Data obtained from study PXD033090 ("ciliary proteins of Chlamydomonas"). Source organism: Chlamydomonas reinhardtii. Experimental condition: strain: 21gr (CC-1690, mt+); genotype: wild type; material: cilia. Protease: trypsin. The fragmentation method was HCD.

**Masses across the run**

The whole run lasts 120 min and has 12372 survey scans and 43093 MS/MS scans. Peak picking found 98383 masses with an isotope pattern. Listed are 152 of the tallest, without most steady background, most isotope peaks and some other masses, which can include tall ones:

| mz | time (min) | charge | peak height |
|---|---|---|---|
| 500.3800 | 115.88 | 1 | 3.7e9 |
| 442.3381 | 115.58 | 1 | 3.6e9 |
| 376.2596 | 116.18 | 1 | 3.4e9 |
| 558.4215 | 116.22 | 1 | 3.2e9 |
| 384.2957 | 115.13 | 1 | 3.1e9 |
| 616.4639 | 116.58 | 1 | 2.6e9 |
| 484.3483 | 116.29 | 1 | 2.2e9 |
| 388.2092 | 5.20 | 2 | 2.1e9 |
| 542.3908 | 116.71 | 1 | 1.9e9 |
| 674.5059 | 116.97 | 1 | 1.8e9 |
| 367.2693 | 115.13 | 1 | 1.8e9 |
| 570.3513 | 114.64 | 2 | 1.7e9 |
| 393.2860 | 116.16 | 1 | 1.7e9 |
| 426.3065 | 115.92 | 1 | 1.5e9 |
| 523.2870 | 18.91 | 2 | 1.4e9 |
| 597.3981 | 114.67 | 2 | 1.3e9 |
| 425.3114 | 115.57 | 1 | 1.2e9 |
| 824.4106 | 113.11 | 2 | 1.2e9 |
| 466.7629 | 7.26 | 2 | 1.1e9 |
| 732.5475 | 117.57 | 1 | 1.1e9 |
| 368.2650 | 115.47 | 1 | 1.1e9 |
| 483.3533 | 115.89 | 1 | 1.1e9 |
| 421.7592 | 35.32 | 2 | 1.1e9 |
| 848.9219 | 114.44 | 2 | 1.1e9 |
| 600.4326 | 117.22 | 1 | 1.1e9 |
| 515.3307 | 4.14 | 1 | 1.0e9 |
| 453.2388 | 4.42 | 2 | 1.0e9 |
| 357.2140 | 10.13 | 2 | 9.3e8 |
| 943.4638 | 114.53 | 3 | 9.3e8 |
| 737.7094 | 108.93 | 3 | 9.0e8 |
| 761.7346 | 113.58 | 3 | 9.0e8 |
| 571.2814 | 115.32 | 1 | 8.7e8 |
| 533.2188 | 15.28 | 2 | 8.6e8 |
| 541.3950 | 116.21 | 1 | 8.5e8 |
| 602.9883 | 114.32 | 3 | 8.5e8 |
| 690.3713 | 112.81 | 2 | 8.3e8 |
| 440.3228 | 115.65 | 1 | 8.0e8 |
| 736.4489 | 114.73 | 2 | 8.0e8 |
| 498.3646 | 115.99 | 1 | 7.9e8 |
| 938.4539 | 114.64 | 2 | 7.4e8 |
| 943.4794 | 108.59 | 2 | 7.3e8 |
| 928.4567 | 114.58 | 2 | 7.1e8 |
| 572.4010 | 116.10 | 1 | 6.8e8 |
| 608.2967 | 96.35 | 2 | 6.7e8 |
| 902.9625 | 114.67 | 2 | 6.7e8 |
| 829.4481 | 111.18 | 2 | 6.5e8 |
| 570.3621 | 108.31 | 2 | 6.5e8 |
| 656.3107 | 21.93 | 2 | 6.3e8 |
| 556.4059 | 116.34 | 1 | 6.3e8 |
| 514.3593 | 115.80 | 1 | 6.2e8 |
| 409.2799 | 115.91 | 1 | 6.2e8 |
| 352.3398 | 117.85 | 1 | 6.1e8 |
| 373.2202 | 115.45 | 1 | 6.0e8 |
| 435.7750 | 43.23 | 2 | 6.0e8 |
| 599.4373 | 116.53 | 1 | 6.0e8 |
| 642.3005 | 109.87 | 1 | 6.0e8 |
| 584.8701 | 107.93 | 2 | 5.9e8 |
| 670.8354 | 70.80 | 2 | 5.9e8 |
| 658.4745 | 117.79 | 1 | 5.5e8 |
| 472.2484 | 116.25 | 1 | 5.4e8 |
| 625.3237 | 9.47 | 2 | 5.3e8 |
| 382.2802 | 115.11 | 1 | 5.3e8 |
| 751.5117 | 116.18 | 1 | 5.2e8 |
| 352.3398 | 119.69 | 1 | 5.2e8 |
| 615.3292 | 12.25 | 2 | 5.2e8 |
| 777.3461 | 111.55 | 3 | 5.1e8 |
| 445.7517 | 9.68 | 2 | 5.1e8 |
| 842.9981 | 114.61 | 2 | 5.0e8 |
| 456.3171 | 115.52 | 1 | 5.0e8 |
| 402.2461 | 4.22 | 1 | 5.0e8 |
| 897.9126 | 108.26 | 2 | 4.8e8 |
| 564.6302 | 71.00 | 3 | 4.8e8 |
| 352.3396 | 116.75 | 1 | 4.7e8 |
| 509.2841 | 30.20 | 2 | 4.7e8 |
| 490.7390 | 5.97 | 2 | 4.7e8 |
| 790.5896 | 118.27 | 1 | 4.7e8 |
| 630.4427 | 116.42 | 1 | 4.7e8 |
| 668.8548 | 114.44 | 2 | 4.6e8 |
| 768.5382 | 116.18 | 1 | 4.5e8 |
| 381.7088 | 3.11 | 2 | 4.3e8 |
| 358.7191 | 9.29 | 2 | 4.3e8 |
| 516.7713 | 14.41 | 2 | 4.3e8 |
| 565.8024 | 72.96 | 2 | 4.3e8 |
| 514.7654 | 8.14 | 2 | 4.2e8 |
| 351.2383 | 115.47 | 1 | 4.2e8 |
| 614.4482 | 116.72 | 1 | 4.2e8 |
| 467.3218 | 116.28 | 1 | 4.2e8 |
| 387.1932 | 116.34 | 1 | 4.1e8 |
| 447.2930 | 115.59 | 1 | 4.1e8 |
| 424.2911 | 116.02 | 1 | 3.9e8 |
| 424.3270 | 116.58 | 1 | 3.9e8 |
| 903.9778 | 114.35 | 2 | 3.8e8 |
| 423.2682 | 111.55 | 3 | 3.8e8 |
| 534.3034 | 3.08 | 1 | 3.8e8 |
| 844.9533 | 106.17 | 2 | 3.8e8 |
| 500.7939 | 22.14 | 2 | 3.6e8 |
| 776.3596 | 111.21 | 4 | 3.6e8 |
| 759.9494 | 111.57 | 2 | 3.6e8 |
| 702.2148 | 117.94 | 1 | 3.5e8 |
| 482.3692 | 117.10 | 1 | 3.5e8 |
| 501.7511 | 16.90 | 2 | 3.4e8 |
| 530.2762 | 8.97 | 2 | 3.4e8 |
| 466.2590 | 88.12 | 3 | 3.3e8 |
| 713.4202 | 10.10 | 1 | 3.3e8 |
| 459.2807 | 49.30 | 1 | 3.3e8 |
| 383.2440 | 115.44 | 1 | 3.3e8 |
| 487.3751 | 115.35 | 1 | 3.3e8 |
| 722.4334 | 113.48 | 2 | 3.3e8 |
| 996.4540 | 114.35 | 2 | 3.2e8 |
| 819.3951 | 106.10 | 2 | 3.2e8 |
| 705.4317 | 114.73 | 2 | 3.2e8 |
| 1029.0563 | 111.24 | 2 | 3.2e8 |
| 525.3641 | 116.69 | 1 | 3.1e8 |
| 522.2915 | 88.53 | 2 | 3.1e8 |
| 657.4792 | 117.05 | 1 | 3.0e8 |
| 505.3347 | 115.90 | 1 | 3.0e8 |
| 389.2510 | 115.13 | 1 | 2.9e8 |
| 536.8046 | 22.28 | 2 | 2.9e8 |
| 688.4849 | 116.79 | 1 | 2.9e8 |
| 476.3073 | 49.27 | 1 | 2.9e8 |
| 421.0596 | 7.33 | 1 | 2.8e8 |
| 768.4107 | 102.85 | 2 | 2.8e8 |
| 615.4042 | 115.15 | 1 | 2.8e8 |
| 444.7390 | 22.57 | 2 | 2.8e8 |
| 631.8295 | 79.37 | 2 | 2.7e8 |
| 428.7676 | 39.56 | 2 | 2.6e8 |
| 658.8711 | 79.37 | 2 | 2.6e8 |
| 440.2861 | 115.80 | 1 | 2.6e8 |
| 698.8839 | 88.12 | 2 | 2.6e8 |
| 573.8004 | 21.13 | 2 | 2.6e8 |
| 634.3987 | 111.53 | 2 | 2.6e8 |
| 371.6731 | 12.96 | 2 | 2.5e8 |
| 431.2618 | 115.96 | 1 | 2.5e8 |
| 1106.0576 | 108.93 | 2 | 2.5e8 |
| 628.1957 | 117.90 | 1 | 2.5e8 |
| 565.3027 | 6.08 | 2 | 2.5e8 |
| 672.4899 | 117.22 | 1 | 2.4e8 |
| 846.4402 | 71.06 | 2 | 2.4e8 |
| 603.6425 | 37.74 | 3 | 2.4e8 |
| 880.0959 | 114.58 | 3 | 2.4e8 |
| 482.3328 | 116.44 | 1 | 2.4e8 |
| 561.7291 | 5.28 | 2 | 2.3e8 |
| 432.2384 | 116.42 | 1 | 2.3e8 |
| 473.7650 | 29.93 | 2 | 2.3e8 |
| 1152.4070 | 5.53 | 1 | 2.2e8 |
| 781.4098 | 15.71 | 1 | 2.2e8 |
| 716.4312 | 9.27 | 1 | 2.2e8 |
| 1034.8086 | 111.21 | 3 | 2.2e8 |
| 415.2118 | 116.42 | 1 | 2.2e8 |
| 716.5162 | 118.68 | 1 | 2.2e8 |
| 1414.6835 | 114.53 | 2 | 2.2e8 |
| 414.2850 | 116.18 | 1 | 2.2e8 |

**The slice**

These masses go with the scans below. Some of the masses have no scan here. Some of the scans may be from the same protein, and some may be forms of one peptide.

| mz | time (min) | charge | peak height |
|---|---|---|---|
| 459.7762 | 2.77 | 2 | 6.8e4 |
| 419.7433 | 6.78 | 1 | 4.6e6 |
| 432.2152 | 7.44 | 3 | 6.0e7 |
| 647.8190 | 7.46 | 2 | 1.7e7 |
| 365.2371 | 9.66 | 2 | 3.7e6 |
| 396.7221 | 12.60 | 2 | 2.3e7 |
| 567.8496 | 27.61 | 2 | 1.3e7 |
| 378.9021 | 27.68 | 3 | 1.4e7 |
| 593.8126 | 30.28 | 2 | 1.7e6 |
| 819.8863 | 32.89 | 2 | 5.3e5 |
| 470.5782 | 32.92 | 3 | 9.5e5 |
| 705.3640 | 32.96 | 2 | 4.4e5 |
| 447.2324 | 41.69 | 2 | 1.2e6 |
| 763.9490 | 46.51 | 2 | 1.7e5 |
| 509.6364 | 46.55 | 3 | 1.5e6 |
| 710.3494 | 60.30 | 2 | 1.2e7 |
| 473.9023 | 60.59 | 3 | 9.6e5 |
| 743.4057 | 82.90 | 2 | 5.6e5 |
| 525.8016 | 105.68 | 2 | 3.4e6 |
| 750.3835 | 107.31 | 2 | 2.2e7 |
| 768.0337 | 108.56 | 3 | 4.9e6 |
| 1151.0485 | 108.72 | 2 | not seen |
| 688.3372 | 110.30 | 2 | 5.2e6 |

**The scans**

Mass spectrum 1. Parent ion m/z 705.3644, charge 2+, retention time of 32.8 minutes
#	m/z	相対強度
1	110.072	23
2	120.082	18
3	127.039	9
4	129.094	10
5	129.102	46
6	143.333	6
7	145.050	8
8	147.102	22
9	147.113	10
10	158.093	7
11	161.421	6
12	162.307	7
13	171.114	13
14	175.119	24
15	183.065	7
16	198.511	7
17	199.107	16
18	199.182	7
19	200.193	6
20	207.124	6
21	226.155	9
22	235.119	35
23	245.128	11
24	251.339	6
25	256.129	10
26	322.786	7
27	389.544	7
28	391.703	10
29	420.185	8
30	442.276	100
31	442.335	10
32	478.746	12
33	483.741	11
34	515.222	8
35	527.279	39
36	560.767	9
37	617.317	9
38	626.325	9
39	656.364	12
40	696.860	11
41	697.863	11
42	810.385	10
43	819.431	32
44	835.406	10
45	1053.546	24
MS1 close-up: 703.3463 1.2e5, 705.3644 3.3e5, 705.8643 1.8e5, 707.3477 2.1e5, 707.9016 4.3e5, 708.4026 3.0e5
Top candidate: ASPTPHYVDPVAR (0.98)
From: Uncharacterized protein (CHLRE_16g650450v5, A0A2K3CSS5)
Ion assignments: imm. H = 110.07; y(1)-17 = 158.09; int. VA = 171.11; y(1) = 175.12; int. PT = 199.11; int. PH-28 = 207.12; int. PH = 235.12; b(3) = 256.13; y(4) = 442.28; y(8)^2 = 478.75; int. HYVD = 515.22; y(9)^2 = 527.28; y(11)-18^2 = 617.32; y(11)^2 = 626.33; y(6) = 656.36; y(7) = 819.43; b(8)-18 = 835.41; y(9) = 1053.55

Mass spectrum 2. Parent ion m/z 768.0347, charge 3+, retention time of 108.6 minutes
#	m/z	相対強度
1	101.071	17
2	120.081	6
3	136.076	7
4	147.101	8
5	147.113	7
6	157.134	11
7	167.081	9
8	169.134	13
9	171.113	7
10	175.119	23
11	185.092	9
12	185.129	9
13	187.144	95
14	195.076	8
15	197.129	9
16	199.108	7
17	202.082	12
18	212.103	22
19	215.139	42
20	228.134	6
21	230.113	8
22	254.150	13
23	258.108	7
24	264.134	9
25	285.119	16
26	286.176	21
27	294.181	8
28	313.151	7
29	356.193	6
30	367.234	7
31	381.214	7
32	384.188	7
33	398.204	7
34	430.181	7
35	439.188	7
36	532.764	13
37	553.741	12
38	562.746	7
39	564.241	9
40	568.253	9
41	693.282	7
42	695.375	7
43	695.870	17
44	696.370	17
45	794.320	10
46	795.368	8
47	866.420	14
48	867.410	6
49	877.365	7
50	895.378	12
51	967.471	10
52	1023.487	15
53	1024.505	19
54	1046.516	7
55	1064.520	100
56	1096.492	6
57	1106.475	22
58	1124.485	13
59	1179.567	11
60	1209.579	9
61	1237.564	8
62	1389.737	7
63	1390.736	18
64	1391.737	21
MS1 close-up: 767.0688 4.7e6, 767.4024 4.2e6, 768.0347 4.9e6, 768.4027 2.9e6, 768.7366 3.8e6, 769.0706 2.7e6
Top candidate: YREDETTQTLPTANIMFDR isolated at M+1 (0.99)
From: Flagellar radial spoke protein 3 (RSP3, P12759)
Ion assignments: imm. Q = 101.07; imm. F = 120.08; imm. Y = 136.08; y(1) = 175.12; int. PTAN = 384.19; b(7)-18^2 = 439.19; y(9)^2 = 532.76; b(9)-18^2 = 553.74; b(9)^2 = 562.75; b(4) = 564.24; y(4) = 568.25; b(5) = 693.28; b(6) = 794.32; y(6) = 795.37; y(7) = 866.42; b(15)^2 = 867.41; b(7)-18 = 877.37; b(7) = 895.38; y(8) = 967.47; y(9)-18 = 1046.52; y(9) = 1064.52; a(9) = 1096.49; b(9)-18 = 1106.48; b(9) = 1124.49; a(10) = 1209.58; b(10) = 1237.56

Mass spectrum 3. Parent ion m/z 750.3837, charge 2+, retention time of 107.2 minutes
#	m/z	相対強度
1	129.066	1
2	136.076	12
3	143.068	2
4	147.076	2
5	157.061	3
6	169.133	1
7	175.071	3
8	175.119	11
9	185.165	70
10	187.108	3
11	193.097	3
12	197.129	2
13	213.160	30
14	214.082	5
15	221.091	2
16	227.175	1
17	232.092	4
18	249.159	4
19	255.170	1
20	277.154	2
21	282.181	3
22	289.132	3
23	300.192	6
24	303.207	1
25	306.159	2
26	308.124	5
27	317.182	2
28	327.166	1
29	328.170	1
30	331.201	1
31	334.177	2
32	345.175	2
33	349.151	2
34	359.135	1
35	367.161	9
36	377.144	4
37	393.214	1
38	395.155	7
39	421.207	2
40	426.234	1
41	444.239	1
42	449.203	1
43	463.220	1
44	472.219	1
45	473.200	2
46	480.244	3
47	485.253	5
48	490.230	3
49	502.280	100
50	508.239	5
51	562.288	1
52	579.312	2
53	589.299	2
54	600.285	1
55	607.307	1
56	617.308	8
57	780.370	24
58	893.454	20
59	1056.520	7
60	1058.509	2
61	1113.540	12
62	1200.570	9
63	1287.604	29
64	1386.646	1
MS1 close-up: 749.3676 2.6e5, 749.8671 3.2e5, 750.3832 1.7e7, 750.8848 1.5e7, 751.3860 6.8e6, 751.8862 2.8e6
Top candidate: LVSSGYIYDPVMR (0.99)
From: Flagellar radial spoke protein 3 (RSP3, P12759)
Ion assignments: imm. Y = 136.08; int. SS-28 = 147.08; int. SS-18 = 157.06; int. PV-28 = 169.13; int. SS = 175.07; y(1) = 175.12; a(2) = 185.17; int. VS = 187.11; int. GY-28 = 193.10; int. PV = 197.13; b(2) = 213.16; int. SSG-18 = 214.08; int. GY = 221.09; int. SSG = 232.09; int. YI-28 = 249.16; int. YI = 277.15; b(3)-18 = 282.18; y(2)-17 = 289.13; b(3) = 300.19; y(2) = 306.16; int. SGY = 308.12; int. PVM = 328.17; int. GYI = 334.18; int. SSGY = 395.16; int. SGYI = 421.21; b(5)-18 = 426.23; y(4)-17 = 485.25; y(4) = 502.28; a(6) = 579.31; b(6)-18 = 589.30; y(5)-17 = 600.29; b(6) = 607.31; y(5) = 617.31; y(6) = 780.37; y(7) = 893.45; y(8) = 1056.52; y(9) = 1113.54; y(10) = 1200.57; y(11) = 1287.60

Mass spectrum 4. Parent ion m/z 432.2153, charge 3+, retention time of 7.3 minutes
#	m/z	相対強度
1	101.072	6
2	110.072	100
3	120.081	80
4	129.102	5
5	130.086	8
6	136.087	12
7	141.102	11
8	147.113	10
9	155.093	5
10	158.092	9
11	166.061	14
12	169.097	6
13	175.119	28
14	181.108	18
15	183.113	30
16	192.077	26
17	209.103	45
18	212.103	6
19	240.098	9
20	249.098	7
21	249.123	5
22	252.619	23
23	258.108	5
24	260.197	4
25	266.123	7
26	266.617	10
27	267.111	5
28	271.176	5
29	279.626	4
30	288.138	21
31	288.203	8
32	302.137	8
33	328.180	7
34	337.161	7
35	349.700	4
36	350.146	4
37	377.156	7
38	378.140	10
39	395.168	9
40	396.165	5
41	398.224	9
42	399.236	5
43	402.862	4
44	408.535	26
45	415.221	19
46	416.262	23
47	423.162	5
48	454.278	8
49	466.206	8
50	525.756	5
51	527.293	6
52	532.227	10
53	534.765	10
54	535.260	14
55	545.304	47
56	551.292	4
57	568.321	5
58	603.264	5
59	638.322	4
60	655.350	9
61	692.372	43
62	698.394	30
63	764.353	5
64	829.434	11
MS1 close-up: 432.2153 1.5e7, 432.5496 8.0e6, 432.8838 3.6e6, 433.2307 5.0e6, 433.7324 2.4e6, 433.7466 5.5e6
Top candidate: AHQEHFEQIR (0.99)
From: Flagellar radial spoke protein 3 (RSP3, P12759)
Ion assignments: imm. Q = 101.07; imm. H = 110.07; imm. F = 120.08; y(1)-17 = 158.09; y(1) = 175.12; a(2) = 181.11; b(2) = 209.10; int. QE-18 = 240.10; int. EH-18 = 249.10; int. QE = 258.11; int. HQ = 266.12; int. EH = 267.11; y(2)-17 = 271.18; y(2) = 288.20; b(5)^2 = 302.14; b(3) = 337.16; int. HQE-18 = 377.16; int. HQE = 395.17; y(3)-17 = 399.24; y(9)^3 = 408.54; y(6)^2 = 415.22; y(3) = 416.26; b(4) = 466.21; y(4)-18 = 527.29; int. HQEH = 532.23; y(8)-18^2 = 534.77; y(8)-17^2 = 535.26; y(4) = 545.30; b(5) = 603.26; y(5) = 692.37; y(6) = 829.43

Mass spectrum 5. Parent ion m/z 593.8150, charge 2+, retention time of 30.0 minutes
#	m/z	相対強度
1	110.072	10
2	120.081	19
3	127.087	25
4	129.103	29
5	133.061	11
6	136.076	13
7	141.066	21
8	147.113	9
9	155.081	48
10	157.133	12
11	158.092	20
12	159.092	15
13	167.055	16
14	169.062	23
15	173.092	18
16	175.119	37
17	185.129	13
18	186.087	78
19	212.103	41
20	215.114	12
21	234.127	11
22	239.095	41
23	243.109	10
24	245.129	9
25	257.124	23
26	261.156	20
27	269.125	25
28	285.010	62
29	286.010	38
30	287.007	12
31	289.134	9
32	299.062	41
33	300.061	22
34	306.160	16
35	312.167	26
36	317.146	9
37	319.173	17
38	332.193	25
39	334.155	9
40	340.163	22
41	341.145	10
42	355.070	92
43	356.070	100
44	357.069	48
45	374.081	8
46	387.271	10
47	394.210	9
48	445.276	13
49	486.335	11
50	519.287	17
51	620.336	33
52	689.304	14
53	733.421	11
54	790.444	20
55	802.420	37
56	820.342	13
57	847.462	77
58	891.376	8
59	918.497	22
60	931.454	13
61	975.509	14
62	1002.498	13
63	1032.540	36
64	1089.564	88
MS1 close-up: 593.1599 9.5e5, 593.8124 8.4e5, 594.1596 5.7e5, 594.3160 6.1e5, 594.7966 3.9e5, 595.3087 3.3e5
Top candidate: not identified
Seems to contain ions of: ANAEGGGWLAGGK (2+), giving y(1) = 147.11; b(2) = 186.09; b(3) = 257.12; y(3) = 261.16; y(4) = 332.19; y(5) = 445.28; y(9) = 802.42; y(11) = 1002.50

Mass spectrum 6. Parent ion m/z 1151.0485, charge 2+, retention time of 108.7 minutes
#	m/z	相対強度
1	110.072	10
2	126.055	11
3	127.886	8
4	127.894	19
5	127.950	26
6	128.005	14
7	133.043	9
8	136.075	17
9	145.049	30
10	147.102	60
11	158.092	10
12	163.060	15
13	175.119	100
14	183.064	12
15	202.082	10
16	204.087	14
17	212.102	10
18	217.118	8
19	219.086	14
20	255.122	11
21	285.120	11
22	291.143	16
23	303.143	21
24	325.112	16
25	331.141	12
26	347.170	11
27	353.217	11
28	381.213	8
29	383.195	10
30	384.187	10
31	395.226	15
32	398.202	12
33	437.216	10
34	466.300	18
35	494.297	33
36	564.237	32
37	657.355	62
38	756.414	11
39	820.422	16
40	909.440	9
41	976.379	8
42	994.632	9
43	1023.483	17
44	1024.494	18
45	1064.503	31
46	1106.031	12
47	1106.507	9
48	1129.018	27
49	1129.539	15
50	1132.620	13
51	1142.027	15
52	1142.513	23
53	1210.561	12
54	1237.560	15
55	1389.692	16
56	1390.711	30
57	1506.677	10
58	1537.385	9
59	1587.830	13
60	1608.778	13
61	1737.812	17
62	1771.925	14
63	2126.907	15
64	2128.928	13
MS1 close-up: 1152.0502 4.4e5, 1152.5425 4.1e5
Top candidate: YREDETTQTLPTANIMFDR (0.85); else none of these (0.15)
From: Flagellar radial spoke protein 3 (RSP3, P12759)
Ion assignments: imm. Y = 136.08; y(1)-17 = 158.09; y(1) = 175.12; b(2)-17 = 303.14; int. PTAN = 384.19; y(3) = 437.22; b(4) = 564.24; y(9) = 1064.50; precursor-18^2 = 1142.03; precursor-17^2 = 1142.51; b(10) = 1237.56; y(12)-17 = 1389.69; b(13) = 1506.68; y(14) = 1608.78; y(15) = 1737.81

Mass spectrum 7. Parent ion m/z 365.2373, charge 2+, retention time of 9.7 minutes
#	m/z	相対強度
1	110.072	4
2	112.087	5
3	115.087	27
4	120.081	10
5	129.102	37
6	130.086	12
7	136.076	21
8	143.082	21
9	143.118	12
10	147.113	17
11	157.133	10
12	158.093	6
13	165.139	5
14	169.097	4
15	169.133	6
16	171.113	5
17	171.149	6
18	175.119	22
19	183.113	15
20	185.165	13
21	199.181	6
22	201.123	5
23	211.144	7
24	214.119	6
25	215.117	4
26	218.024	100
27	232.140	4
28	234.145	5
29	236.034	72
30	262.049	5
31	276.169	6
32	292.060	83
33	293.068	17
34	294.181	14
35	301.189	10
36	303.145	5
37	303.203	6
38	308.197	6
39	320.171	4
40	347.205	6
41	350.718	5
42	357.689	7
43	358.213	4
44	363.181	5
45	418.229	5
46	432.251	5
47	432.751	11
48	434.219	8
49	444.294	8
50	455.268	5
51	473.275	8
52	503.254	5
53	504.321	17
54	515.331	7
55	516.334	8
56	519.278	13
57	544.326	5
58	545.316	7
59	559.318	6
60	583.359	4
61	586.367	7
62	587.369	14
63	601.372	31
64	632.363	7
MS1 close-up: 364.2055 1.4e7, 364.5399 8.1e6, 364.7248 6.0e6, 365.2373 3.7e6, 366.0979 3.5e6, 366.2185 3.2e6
Top candidate: unidentified

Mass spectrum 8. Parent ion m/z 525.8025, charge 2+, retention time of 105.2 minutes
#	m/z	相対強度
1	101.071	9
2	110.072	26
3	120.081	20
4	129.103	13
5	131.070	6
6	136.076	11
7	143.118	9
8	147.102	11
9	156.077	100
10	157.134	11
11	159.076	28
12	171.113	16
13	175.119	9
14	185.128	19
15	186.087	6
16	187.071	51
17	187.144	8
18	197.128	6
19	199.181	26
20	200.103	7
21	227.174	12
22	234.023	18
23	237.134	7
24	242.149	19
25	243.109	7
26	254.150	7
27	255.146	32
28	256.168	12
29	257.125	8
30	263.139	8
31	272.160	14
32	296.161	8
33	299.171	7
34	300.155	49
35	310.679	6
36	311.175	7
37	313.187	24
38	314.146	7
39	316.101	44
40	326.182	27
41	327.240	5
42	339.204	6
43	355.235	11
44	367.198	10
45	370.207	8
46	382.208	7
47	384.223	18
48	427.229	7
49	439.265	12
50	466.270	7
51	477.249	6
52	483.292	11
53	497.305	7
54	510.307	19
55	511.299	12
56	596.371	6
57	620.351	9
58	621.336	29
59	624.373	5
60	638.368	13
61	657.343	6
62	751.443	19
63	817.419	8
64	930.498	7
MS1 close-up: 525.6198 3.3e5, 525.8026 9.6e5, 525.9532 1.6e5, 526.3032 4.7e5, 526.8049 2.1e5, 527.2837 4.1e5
Top candidate: DAIIQALAVH (0.99)
From: Flagellar radial spoke protein 3 (RSP3, P12759)
Ion assignments: imm. Q = 101.07; imm. H = 110.07; int. AV-28 = 143.12; y(1) = 156.08; int. AI-28 = 157.13; a(2) = 159.08; int. AV = 171.11; int. AI = 185.13; b(2) = 187.07; int. II-28 = 199.18; int. QA = 200.10; int. II = 227.17; y(2)-18 = 237.13; int. IQ = 242.15; y(2) = 255.15; int. ALA = 256.17; a(3) = 272.16; b(3) = 300.16; y(6)-17^2 = 311.18; int. IQA = 313.19; y(3) = 326.18; int. IIQ = 355.24; int. QALA = 384.22; y(4) = 439.27; y(5) = 510.31; y(6)-17 = 621.34; y(6) = 638.37; y(7) = 751.44

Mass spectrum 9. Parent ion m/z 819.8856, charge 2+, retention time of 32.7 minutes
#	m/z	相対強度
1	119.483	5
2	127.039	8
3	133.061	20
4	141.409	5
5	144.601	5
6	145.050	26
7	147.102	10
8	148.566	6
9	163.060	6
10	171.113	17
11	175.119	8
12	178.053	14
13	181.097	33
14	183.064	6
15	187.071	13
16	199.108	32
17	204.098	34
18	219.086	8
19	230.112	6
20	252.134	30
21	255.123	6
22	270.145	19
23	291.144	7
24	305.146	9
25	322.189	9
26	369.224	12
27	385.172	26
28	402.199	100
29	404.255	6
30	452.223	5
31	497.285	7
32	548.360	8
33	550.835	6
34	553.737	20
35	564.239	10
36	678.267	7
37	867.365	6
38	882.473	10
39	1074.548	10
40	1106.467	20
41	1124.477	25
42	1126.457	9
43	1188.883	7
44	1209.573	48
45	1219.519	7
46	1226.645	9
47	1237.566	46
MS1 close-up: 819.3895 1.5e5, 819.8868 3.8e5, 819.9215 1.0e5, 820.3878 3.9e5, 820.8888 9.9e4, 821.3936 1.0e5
Top candidate: YREDETTQTLPTAN (0.90)
From: Flagellar radial spoke protein 3 (RSP3, P12759)
Ion assignments: y(1) = 133.06; int. PT-28 = 171.11; int. PT-18 = 181.10; y(2)-17 = 187.07; int. PT = 199.11; y(2) = 204.10; int. TQ = 230.11; int. PTA-18 = 252.13; int. PTA = 270.15; y(3) = 305.15; y(4)-17 = 385.17; y(4) = 402.20; b(9)-18^2 = 553.74; b(4) = 564.24; b(9)-18 = 1106.47; b(9) = 1124.48; a(10) = 1209.57; b(10) = 1237.57

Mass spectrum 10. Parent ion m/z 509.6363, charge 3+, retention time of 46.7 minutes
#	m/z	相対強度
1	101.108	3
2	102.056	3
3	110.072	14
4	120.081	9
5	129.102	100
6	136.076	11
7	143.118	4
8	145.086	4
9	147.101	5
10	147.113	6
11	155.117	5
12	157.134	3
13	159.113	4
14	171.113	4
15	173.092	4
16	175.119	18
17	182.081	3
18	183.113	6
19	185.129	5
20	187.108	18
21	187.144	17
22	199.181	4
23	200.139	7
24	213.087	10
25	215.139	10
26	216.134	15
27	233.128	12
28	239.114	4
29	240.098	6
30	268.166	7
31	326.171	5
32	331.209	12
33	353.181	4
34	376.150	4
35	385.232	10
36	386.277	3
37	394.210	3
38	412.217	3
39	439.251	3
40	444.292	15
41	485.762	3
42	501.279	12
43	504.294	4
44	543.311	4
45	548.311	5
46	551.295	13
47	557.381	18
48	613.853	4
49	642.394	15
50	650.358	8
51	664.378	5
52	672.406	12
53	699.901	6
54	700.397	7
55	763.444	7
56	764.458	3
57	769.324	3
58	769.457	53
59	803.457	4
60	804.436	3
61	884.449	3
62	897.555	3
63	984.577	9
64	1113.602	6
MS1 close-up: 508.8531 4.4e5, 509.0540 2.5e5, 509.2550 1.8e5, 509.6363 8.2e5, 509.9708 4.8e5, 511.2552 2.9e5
Top candidate: KATIESKPDILGVR (0.99)
From: Uncharacterized protein (CHLRE_16g650450v5, A0A2K3CSS5)
Ion assignments: a(1) = 101.11; imm. E = 102.06; y(1) = 175.12; b(2)-17 = 183.11; b(2) = 200.14; int. PDI = 326.17; y(3) = 331.21; y(7)^2 = 385.23; y(4) = 444.29; b(9)^2 = 485.76; b(5) = 543.31; y(10)-18^2 = 548.31; y(5) = 557.38; y(11)^2 = 613.85; y(12)^2 = 664.38; y(6) = 672.41; y(13)^2 = 699.90; y(13)^2 iso1 = 700.40; y(7) = 769.46; y(8) = 897.56; y(9) = 984.58

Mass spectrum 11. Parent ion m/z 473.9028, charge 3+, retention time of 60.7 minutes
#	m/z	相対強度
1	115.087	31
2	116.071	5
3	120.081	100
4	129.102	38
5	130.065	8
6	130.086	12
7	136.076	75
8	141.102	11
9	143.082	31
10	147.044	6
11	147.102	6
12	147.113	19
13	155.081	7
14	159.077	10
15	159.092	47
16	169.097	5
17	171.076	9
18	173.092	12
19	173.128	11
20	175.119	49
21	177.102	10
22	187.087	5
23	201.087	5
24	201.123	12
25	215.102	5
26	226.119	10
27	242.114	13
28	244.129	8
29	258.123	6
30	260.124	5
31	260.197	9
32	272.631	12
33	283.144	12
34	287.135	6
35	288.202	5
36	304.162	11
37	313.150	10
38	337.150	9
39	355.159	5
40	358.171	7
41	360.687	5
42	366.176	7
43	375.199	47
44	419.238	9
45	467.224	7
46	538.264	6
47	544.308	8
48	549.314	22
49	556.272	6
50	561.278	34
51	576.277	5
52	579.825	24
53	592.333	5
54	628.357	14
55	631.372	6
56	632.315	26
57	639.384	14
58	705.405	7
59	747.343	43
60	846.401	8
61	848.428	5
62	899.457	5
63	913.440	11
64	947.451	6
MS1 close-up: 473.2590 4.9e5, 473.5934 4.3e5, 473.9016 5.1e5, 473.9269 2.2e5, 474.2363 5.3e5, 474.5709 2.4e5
Top candidate: AASTAATVDAWAER (0.98)
From: Flagellar radial spoke protein 3 (RSP3, P12759)
Ion assignments: a(2) = 115.09; b(2) = 143.08; imm. W = 159.09; y(1) = 175.12; int. TAA-18 = 226.12; int. AST-18 = 242.11; int. TAA = 244.13; int. AST = 260.12; y(4)-17^2 = 272.63; y(2)-17 = 287.14; y(2) = 304.16; b(4)-18 = 313.15; y(3)-17 = 358.17; y(3) = 375.20; b(7)-18 = 556.27; y(4) = 561.28; y(5) = 632.32; y(6) = 747.34; y(8) = 947.45

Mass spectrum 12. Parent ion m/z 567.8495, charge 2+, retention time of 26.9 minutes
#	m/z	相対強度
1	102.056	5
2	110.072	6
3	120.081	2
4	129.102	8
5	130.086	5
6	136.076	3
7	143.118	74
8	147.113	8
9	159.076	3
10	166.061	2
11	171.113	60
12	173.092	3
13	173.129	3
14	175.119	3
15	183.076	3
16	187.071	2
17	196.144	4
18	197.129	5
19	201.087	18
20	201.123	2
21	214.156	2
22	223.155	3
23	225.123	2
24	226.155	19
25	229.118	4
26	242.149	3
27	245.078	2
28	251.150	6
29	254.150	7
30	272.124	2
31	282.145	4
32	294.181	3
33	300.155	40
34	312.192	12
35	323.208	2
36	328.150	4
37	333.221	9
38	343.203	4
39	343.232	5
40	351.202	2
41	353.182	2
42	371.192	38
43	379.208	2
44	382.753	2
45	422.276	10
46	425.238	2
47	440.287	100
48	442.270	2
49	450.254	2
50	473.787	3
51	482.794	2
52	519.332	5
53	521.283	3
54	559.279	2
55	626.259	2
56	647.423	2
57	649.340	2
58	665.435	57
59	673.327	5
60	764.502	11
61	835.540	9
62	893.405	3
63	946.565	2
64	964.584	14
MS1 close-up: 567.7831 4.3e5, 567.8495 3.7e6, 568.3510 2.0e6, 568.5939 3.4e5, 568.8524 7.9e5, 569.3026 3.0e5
Top candidate: AVEAVPKPPVK (0.99)
From: Flagellar radial spoke protein 3 (RSP3, P12759)
Ion assignments: imm. E = 102.06; y(1)-18 = 129.10; y(1)-17 = 130.09; a(2) = 143.12; y(1) = 147.11; b(2) = 171.11; int. EA-28 = 173.09; int. EA-18 = 183.08; int. VP = 197.13; int. EA = 201.09; int. VE-28 = 201.12; int. PK = 226.16; int. VE = 229.12; b(3)-18 = 282.15; int. PPV = 294.18; b(3) = 300.16; int. PKP = 323.21; y(6)^2 = 333.22; y(3) = 343.23; b(4)-18 = 353.18; b(4) = 371.19; y(7)^2 = 382.75; y(4)-18 = 422.28; y(4) = 440.29; y(9)-18^2 = 473.79; y(9)^2 = 482.79; int. PKPPV = 519.33; y(6) = 665.44; y(7) = 764.50; y(8) = 835.54; y(9)-18 = 946.57; y(9) = 964.58

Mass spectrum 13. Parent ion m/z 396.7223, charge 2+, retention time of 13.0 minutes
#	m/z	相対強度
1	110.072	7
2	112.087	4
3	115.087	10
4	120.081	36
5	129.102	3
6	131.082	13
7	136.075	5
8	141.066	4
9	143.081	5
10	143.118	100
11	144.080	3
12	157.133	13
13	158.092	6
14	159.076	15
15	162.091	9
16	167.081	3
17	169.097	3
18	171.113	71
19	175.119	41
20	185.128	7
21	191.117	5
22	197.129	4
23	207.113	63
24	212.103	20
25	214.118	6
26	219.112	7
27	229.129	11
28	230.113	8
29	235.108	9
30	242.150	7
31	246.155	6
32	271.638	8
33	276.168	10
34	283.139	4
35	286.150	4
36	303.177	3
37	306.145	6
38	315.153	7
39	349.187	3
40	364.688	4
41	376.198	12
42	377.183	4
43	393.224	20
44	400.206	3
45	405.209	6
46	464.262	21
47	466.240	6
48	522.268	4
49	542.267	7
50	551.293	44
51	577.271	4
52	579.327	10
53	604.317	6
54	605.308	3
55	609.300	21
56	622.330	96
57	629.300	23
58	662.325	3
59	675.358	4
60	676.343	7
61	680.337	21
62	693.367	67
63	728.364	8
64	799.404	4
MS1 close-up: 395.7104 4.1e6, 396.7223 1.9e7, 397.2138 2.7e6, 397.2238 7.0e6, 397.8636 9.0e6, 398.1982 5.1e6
Top candidate: VAASAFAR (0.99)
From: Flagellar radial spoke protein 3 (RSP3, P12759)
Ion assignments: imm. R-17 = 112.09; int. AA-28 = 115.09; imm. F = 120.08; int. AS-28 = 131.08; int. AS-18 = 141.07; int. AA = 143.08; a(2) = 143.12; y(1)-17 = 158.09; int. AS = 159.08; b(2) = 171.11; y(1) = 175.12; int. AF-28 = 191.12; int. AAS-18 = 212.10; int. AF = 219.11; y(2)-17 = 229.13; int. AAS = 230.11; b(3) = 242.15; y(2) = 246.16; int. SAF = 306.15; y(3)-17 = 376.20; int. ASAF = 377.18; y(3) = 393.22; y(4) = 464.26; y(5) = 551.29; y(6)-18 = 604.32; y(6)-17 = 605.31; y(6) = 622.33; y(7)-18 = 675.36; y(7)-17 = 676.34; y(7) = 693.37

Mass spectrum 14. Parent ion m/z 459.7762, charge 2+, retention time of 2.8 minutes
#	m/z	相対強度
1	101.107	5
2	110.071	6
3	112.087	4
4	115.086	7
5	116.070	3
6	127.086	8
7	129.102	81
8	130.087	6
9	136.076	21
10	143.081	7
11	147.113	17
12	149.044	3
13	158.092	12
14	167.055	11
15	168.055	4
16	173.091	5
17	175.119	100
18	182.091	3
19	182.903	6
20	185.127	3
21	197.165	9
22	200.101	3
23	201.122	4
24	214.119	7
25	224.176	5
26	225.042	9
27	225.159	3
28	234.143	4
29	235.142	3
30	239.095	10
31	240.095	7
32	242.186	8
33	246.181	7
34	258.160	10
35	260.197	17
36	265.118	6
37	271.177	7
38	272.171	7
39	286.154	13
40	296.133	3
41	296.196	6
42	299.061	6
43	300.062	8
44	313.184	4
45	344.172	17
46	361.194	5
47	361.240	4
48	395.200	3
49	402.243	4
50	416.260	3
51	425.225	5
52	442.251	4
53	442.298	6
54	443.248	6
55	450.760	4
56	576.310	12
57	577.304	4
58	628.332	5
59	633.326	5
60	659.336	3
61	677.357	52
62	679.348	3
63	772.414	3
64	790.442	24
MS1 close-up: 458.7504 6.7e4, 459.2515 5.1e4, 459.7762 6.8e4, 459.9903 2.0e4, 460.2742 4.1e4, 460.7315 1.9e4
Top candidate: KLTGTTAAR (0.60); else none of these (0.40)
From: Uncharacterized protein (CHLRE_16g650450v5, A0A2K3CSS5), if the peptide is right
Ion assignments: a(1) = 101.11; imm. R-17 = 112.09; y(1)-17 = 158.09; y(1) = 175.12; b(2)-18 = 224.18; b(2)-17 = 225.16; b(2) = 242.19; y(6) = 576.31; y(7) = 677.36; y(8) = 790.44

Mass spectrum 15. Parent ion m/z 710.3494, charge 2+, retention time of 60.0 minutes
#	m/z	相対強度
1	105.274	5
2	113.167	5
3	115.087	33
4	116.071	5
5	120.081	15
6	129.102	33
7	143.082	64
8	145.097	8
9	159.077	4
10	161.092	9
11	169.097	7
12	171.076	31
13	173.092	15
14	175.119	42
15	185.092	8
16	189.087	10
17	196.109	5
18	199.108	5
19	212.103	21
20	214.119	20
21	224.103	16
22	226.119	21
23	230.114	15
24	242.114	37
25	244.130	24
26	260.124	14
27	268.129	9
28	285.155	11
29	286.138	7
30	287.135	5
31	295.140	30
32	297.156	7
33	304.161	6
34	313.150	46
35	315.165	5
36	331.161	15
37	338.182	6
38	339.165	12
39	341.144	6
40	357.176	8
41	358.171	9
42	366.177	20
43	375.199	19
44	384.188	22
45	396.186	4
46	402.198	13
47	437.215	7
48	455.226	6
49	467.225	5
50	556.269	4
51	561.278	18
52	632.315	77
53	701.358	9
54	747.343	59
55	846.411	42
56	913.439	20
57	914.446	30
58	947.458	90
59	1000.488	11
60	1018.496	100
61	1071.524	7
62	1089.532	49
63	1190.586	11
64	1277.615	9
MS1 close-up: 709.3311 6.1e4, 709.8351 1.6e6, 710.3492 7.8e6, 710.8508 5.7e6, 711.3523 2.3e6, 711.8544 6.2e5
The same neutral mass as scan 11, in a different charge state. The peaks in common include that scan's b(2), y(1), y(2), y(3), y(4), y(5), y(6) and y(8).
Top candidate: AASTAATVDAWAER (0.99)
From: Flagellar radial spoke protein 3 (RSP3, P12759)
Ion assignments: a(2) = 115.09; b(2) = 143.08; int. TA-28 = 145.10; int. AS = 159.08; int. ST-28 = 161.09; int. ST-18 = 171.08; int. TA = 173.09; y(1) = 175.12; int. ST = 189.09; b(3)-18 = 212.10; int. TAA-18 = 226.12; b(3) = 230.11; int. AST-18 = 242.11; int. TAA = 244.13; int. AST = 260.12; int. VDA = 286.14; y(2)-17 = 287.14; y(2) = 304.16; b(4)-18 = 313.15; b(4) = 331.16; y(3)-17 = 358.17; y(3) = 375.20; b(5)-18 = 384.19; b(5) = 402.20; b(6)-18 = 455.23; b(7)-18 = 556.27; y(4) = 561.28; y(5) = 632.32; y(6) = 747.34; y(7) = 846.41; y(8) = 947.46; y(9)-18 = 1000.49; y(9) = 1018.50; y(10)-18 = 1071.52; y(10) = 1089.53; y(11) = 1190.59; y(12) = 1277.62

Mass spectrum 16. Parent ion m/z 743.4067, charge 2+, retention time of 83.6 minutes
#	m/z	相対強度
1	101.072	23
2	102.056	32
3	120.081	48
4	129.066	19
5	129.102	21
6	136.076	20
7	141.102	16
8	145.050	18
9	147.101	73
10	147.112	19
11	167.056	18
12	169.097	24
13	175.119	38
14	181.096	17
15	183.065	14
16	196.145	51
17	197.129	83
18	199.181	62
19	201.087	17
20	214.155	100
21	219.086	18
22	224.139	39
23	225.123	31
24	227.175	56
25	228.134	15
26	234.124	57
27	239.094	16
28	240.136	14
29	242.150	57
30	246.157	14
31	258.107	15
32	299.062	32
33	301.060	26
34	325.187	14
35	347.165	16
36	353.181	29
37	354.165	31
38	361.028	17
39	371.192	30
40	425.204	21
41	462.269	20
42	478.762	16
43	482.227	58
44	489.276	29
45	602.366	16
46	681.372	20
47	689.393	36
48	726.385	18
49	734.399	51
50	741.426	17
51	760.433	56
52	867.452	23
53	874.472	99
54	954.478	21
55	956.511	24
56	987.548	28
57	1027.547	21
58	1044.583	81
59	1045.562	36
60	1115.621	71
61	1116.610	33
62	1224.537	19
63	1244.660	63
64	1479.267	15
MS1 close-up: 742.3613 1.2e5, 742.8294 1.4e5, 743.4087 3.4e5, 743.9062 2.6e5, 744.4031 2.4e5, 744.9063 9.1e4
Top candidate: QLEAGLNASLAATAR (0.99)
From: Uncharacterized protein (CHLRE_16g650450v5, A0A2K3CSS5)
Ion assignments: a(1) = 101.07; imm. E = 102.06; int. AG = 129.07; y(1) = 175.12; int. EA = 201.09; a(2) = 214.16; b(2)-18 = 224.14; b(2)-17 = 225.12; int. LN = 228.13; b(2) = 242.15; y(2) = 246.16; int. EAG = 258.11; b(3)-18 = 353.18; b(3)-17 = 354.17; b(3) = 371.19; b(4)-17 = 425.20; b(5)-17 = 482.23; y(5) = 489.28; y(6) = 602.37; y(7) = 689.39; b(7) = 726.39; precursor-18^2 = 734.40; y(8) = 760.43; y(9) = 874.47; y(10) = 987.55; y(11)-17 = 1027.55; y(11) = 1044.58; y(12) = 1115.62; y(13) = 1244.66

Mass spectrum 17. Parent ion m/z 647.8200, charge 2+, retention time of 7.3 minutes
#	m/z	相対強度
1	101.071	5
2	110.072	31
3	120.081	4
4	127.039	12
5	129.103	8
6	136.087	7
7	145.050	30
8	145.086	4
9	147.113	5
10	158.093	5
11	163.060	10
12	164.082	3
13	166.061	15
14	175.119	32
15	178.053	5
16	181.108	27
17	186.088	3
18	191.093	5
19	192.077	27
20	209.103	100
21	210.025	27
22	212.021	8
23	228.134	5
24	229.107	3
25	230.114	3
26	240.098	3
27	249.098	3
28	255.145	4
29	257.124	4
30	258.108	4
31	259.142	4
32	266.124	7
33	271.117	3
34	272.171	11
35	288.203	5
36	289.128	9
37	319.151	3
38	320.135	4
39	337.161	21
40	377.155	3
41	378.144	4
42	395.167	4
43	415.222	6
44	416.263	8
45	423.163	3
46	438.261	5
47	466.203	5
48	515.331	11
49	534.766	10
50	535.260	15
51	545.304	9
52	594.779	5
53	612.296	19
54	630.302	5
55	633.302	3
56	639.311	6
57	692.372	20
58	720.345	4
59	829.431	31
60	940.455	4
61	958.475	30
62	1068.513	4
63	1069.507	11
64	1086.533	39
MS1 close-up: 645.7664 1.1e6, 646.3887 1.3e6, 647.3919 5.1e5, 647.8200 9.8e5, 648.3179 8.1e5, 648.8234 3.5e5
The same neutral mass as scan 4, at another charge and at about the same time. The peaks in common include scan 4's b(4), y(1), y(2), y(3), y(4), y(5), y(6) and y(6)^2.
Top candidate: AHQEHFEQIR (0.99)
From: Flagellar radial spoke protein 3 (RSP3, P12759)
Ion assignments: imm. Q = 101.07; imm. H = 110.07; imm. F = 120.08; y(1)-17 = 158.09; y(1) = 175.12; a(2) = 181.11; b(2)-18 = 191.09; b(2) = 209.10; int. QE-28 = 230.11; int. QE-18 = 240.10; int. QE = 258.11; int. HQ = 266.12; y(2) = 288.20; b(3)-18 = 319.15; b(3)-17 = 320.14; b(3) = 337.16; int. HQE-18 = 377.16; int. HQE = 395.17; y(6)^2 = 415.22; y(3) = 416.26; b(4) = 466.20; y(8)-18^2 = 534.77; y(8)-17^2 = 535.26; y(4) = 545.30; y(9)^2 = 612.30; precursor-17^2 = 639.31; y(5) = 692.37; y(6) = 829.43; y(7)-18 = 940.46; y(7) = 958.48; y(8)-18 = 1068.51; y(8)-17 = 1069.51; y(8) = 1086.53

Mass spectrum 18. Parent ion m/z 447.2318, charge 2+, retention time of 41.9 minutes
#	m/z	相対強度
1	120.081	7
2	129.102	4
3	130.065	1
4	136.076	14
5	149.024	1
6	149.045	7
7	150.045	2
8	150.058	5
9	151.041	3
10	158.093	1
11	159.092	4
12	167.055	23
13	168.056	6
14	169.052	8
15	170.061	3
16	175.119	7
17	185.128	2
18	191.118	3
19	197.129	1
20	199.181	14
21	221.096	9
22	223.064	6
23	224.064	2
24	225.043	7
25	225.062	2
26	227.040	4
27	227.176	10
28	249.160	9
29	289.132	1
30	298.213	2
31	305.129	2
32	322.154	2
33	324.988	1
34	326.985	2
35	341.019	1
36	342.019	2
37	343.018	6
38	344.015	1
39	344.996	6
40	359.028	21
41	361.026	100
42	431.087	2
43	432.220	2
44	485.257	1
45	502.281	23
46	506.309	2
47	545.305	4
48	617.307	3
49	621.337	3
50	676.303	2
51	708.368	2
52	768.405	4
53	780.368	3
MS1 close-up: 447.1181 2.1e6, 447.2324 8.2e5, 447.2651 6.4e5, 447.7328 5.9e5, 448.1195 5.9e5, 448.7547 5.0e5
Compared with scan 3, this peptide measures about 606.30 Da lighter. Recurring here: that scan's y(1), y(4), y(5) and y(6).
Top candidate: IYDPVMR (0.80); else none of these (0.20)
From: Flagellar radial spoke protein 3 (RSP3, P12759), if the peptide is right
Ion assignments: imm. Y = 136.08; y(1)-17 = 158.09; y(1) = 175.12; a(2) = 249.16; y(2)-17 = 289.13; y(4)-17 = 485.26; y(4) = 502.28; y(5) = 617.31; y(6) = 780.37

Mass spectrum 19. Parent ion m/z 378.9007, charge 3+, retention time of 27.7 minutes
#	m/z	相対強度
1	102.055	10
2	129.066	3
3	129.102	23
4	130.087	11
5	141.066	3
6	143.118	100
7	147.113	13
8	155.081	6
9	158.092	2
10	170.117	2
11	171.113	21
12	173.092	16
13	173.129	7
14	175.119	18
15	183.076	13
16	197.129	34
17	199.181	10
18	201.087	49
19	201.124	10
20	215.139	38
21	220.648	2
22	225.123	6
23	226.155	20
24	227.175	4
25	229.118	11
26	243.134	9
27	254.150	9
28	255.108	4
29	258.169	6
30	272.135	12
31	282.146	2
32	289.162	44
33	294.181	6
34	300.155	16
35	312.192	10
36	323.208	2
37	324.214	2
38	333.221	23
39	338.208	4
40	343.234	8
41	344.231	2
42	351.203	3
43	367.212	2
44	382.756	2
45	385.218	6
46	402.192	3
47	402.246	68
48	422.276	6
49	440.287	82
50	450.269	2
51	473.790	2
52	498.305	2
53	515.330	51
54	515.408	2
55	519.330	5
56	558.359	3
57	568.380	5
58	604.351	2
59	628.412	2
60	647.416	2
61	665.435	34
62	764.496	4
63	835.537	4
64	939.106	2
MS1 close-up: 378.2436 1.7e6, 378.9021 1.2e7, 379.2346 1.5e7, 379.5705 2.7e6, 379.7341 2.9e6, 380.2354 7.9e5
Same neutral mass as scan 12, at another charge. Recurring here: scan 12's y(1), y(3), y(4), y(6), y(6)^2, y(7), y(7)^2 and y(8).
Top candidate: AVEAVPKPPVK (0.99)
From: Flagellar radial spoke protein 3 (RSP3, P12759)
Ion assignments: imm. E = 102.06; y(1)-18 = 129.10; y(1)-17 = 130.09; a(2) = 143.12; y(1) = 147.11; b(2) = 171.11; y(4)^2 = 220.65; b(3)-18 = 282.15; int. PPV = 294.18; b(3) = 300.16; int. PKP = 323.21; y(6)^2 = 333.22; y(3) = 343.23; y(7)^2 = 382.76; y(4)-18 = 422.28; y(4) = 440.29; y(9)-18^2 = 473.79; int. PKPPV = 519.33; y(5) = 568.38; y(6) = 665.44; y(7) = 764.50; y(8) = 835.54

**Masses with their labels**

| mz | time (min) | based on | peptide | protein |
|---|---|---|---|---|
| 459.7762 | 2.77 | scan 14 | KLTGTTAAR (uncertain) | Uncharacterized protein (A0A2K3CSS5), if the peptide is right |
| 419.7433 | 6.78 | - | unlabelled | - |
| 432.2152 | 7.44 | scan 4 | AHQEHFEQIR | RSP3 |
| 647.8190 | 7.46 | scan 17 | AHQEHFEQIR | RSP3 |
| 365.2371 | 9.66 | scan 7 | unlabelled | - |
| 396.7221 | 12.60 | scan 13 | VAASAFAR | RSP3 |
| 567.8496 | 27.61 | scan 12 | AVEAVPKPPVK | RSP3 |
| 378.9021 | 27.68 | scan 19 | AVEAVPKPPVK | RSP3 |
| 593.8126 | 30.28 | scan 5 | unlabelled | - |
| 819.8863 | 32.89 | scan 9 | YREDETTQTLPTAN | RSP3 |
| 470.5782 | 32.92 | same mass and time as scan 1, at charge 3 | ASPTPHYVDPVAR | Uncharacterized protein (A0A2K3CSS5) |
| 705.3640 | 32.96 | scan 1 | ASPTPHYVDPVAR | Uncharacterized protein (A0A2K3CSS5) |
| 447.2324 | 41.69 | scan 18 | IYDPVMR (uncertain) | RSP3, if the peptide is right |
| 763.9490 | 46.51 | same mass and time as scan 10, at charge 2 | KATIESKPDILGVR | Uncharacterized protein (A0A2K3CSS5) |
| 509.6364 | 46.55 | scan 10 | KATIESKPDILGVR | Uncharacterized protein (A0A2K3CSS5) |
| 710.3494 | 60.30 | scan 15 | AASTAATVDAWAER | RSP3 |
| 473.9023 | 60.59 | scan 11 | AASTAATVDAWAER | RSP3 |
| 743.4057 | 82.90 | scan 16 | QLEAGLNASLAATAR | Uncharacterized protein (A0A2K3CSS5) |
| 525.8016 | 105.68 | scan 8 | DAIIQALAVH | RSP3 |
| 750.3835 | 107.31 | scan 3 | LVSSGYIYDPVMR | RSP3 |
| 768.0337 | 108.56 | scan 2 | YREDETTQTLPTANIMFDR isolated at M+1 | RSP3 |
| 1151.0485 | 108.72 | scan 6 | YREDETTQTLPTANIMFDR | RSP3 |
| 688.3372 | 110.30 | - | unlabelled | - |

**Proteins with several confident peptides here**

- Scans 1, 10 and 16: 3 peptides of Uncharacterized protein (CHLRE_16g650450v5, A0A2K3CSS5). These scans cover residues 14-27, 112-126 and 129-141 of its 233 residues. Scan 14 may belong here too.
- Scans 2, 3, 4, 6, 8, 9, 11, 12, 13, 15, 17 and 19: 8 peptides of Flagellar radial spoke protein 3 (RSP3, P12759). These scans cover residues 27-45, 188-197, 239-246, 260-272, 322-335, 458-468 and 488-497 of its 516 residues. Scan 18 may belong here too.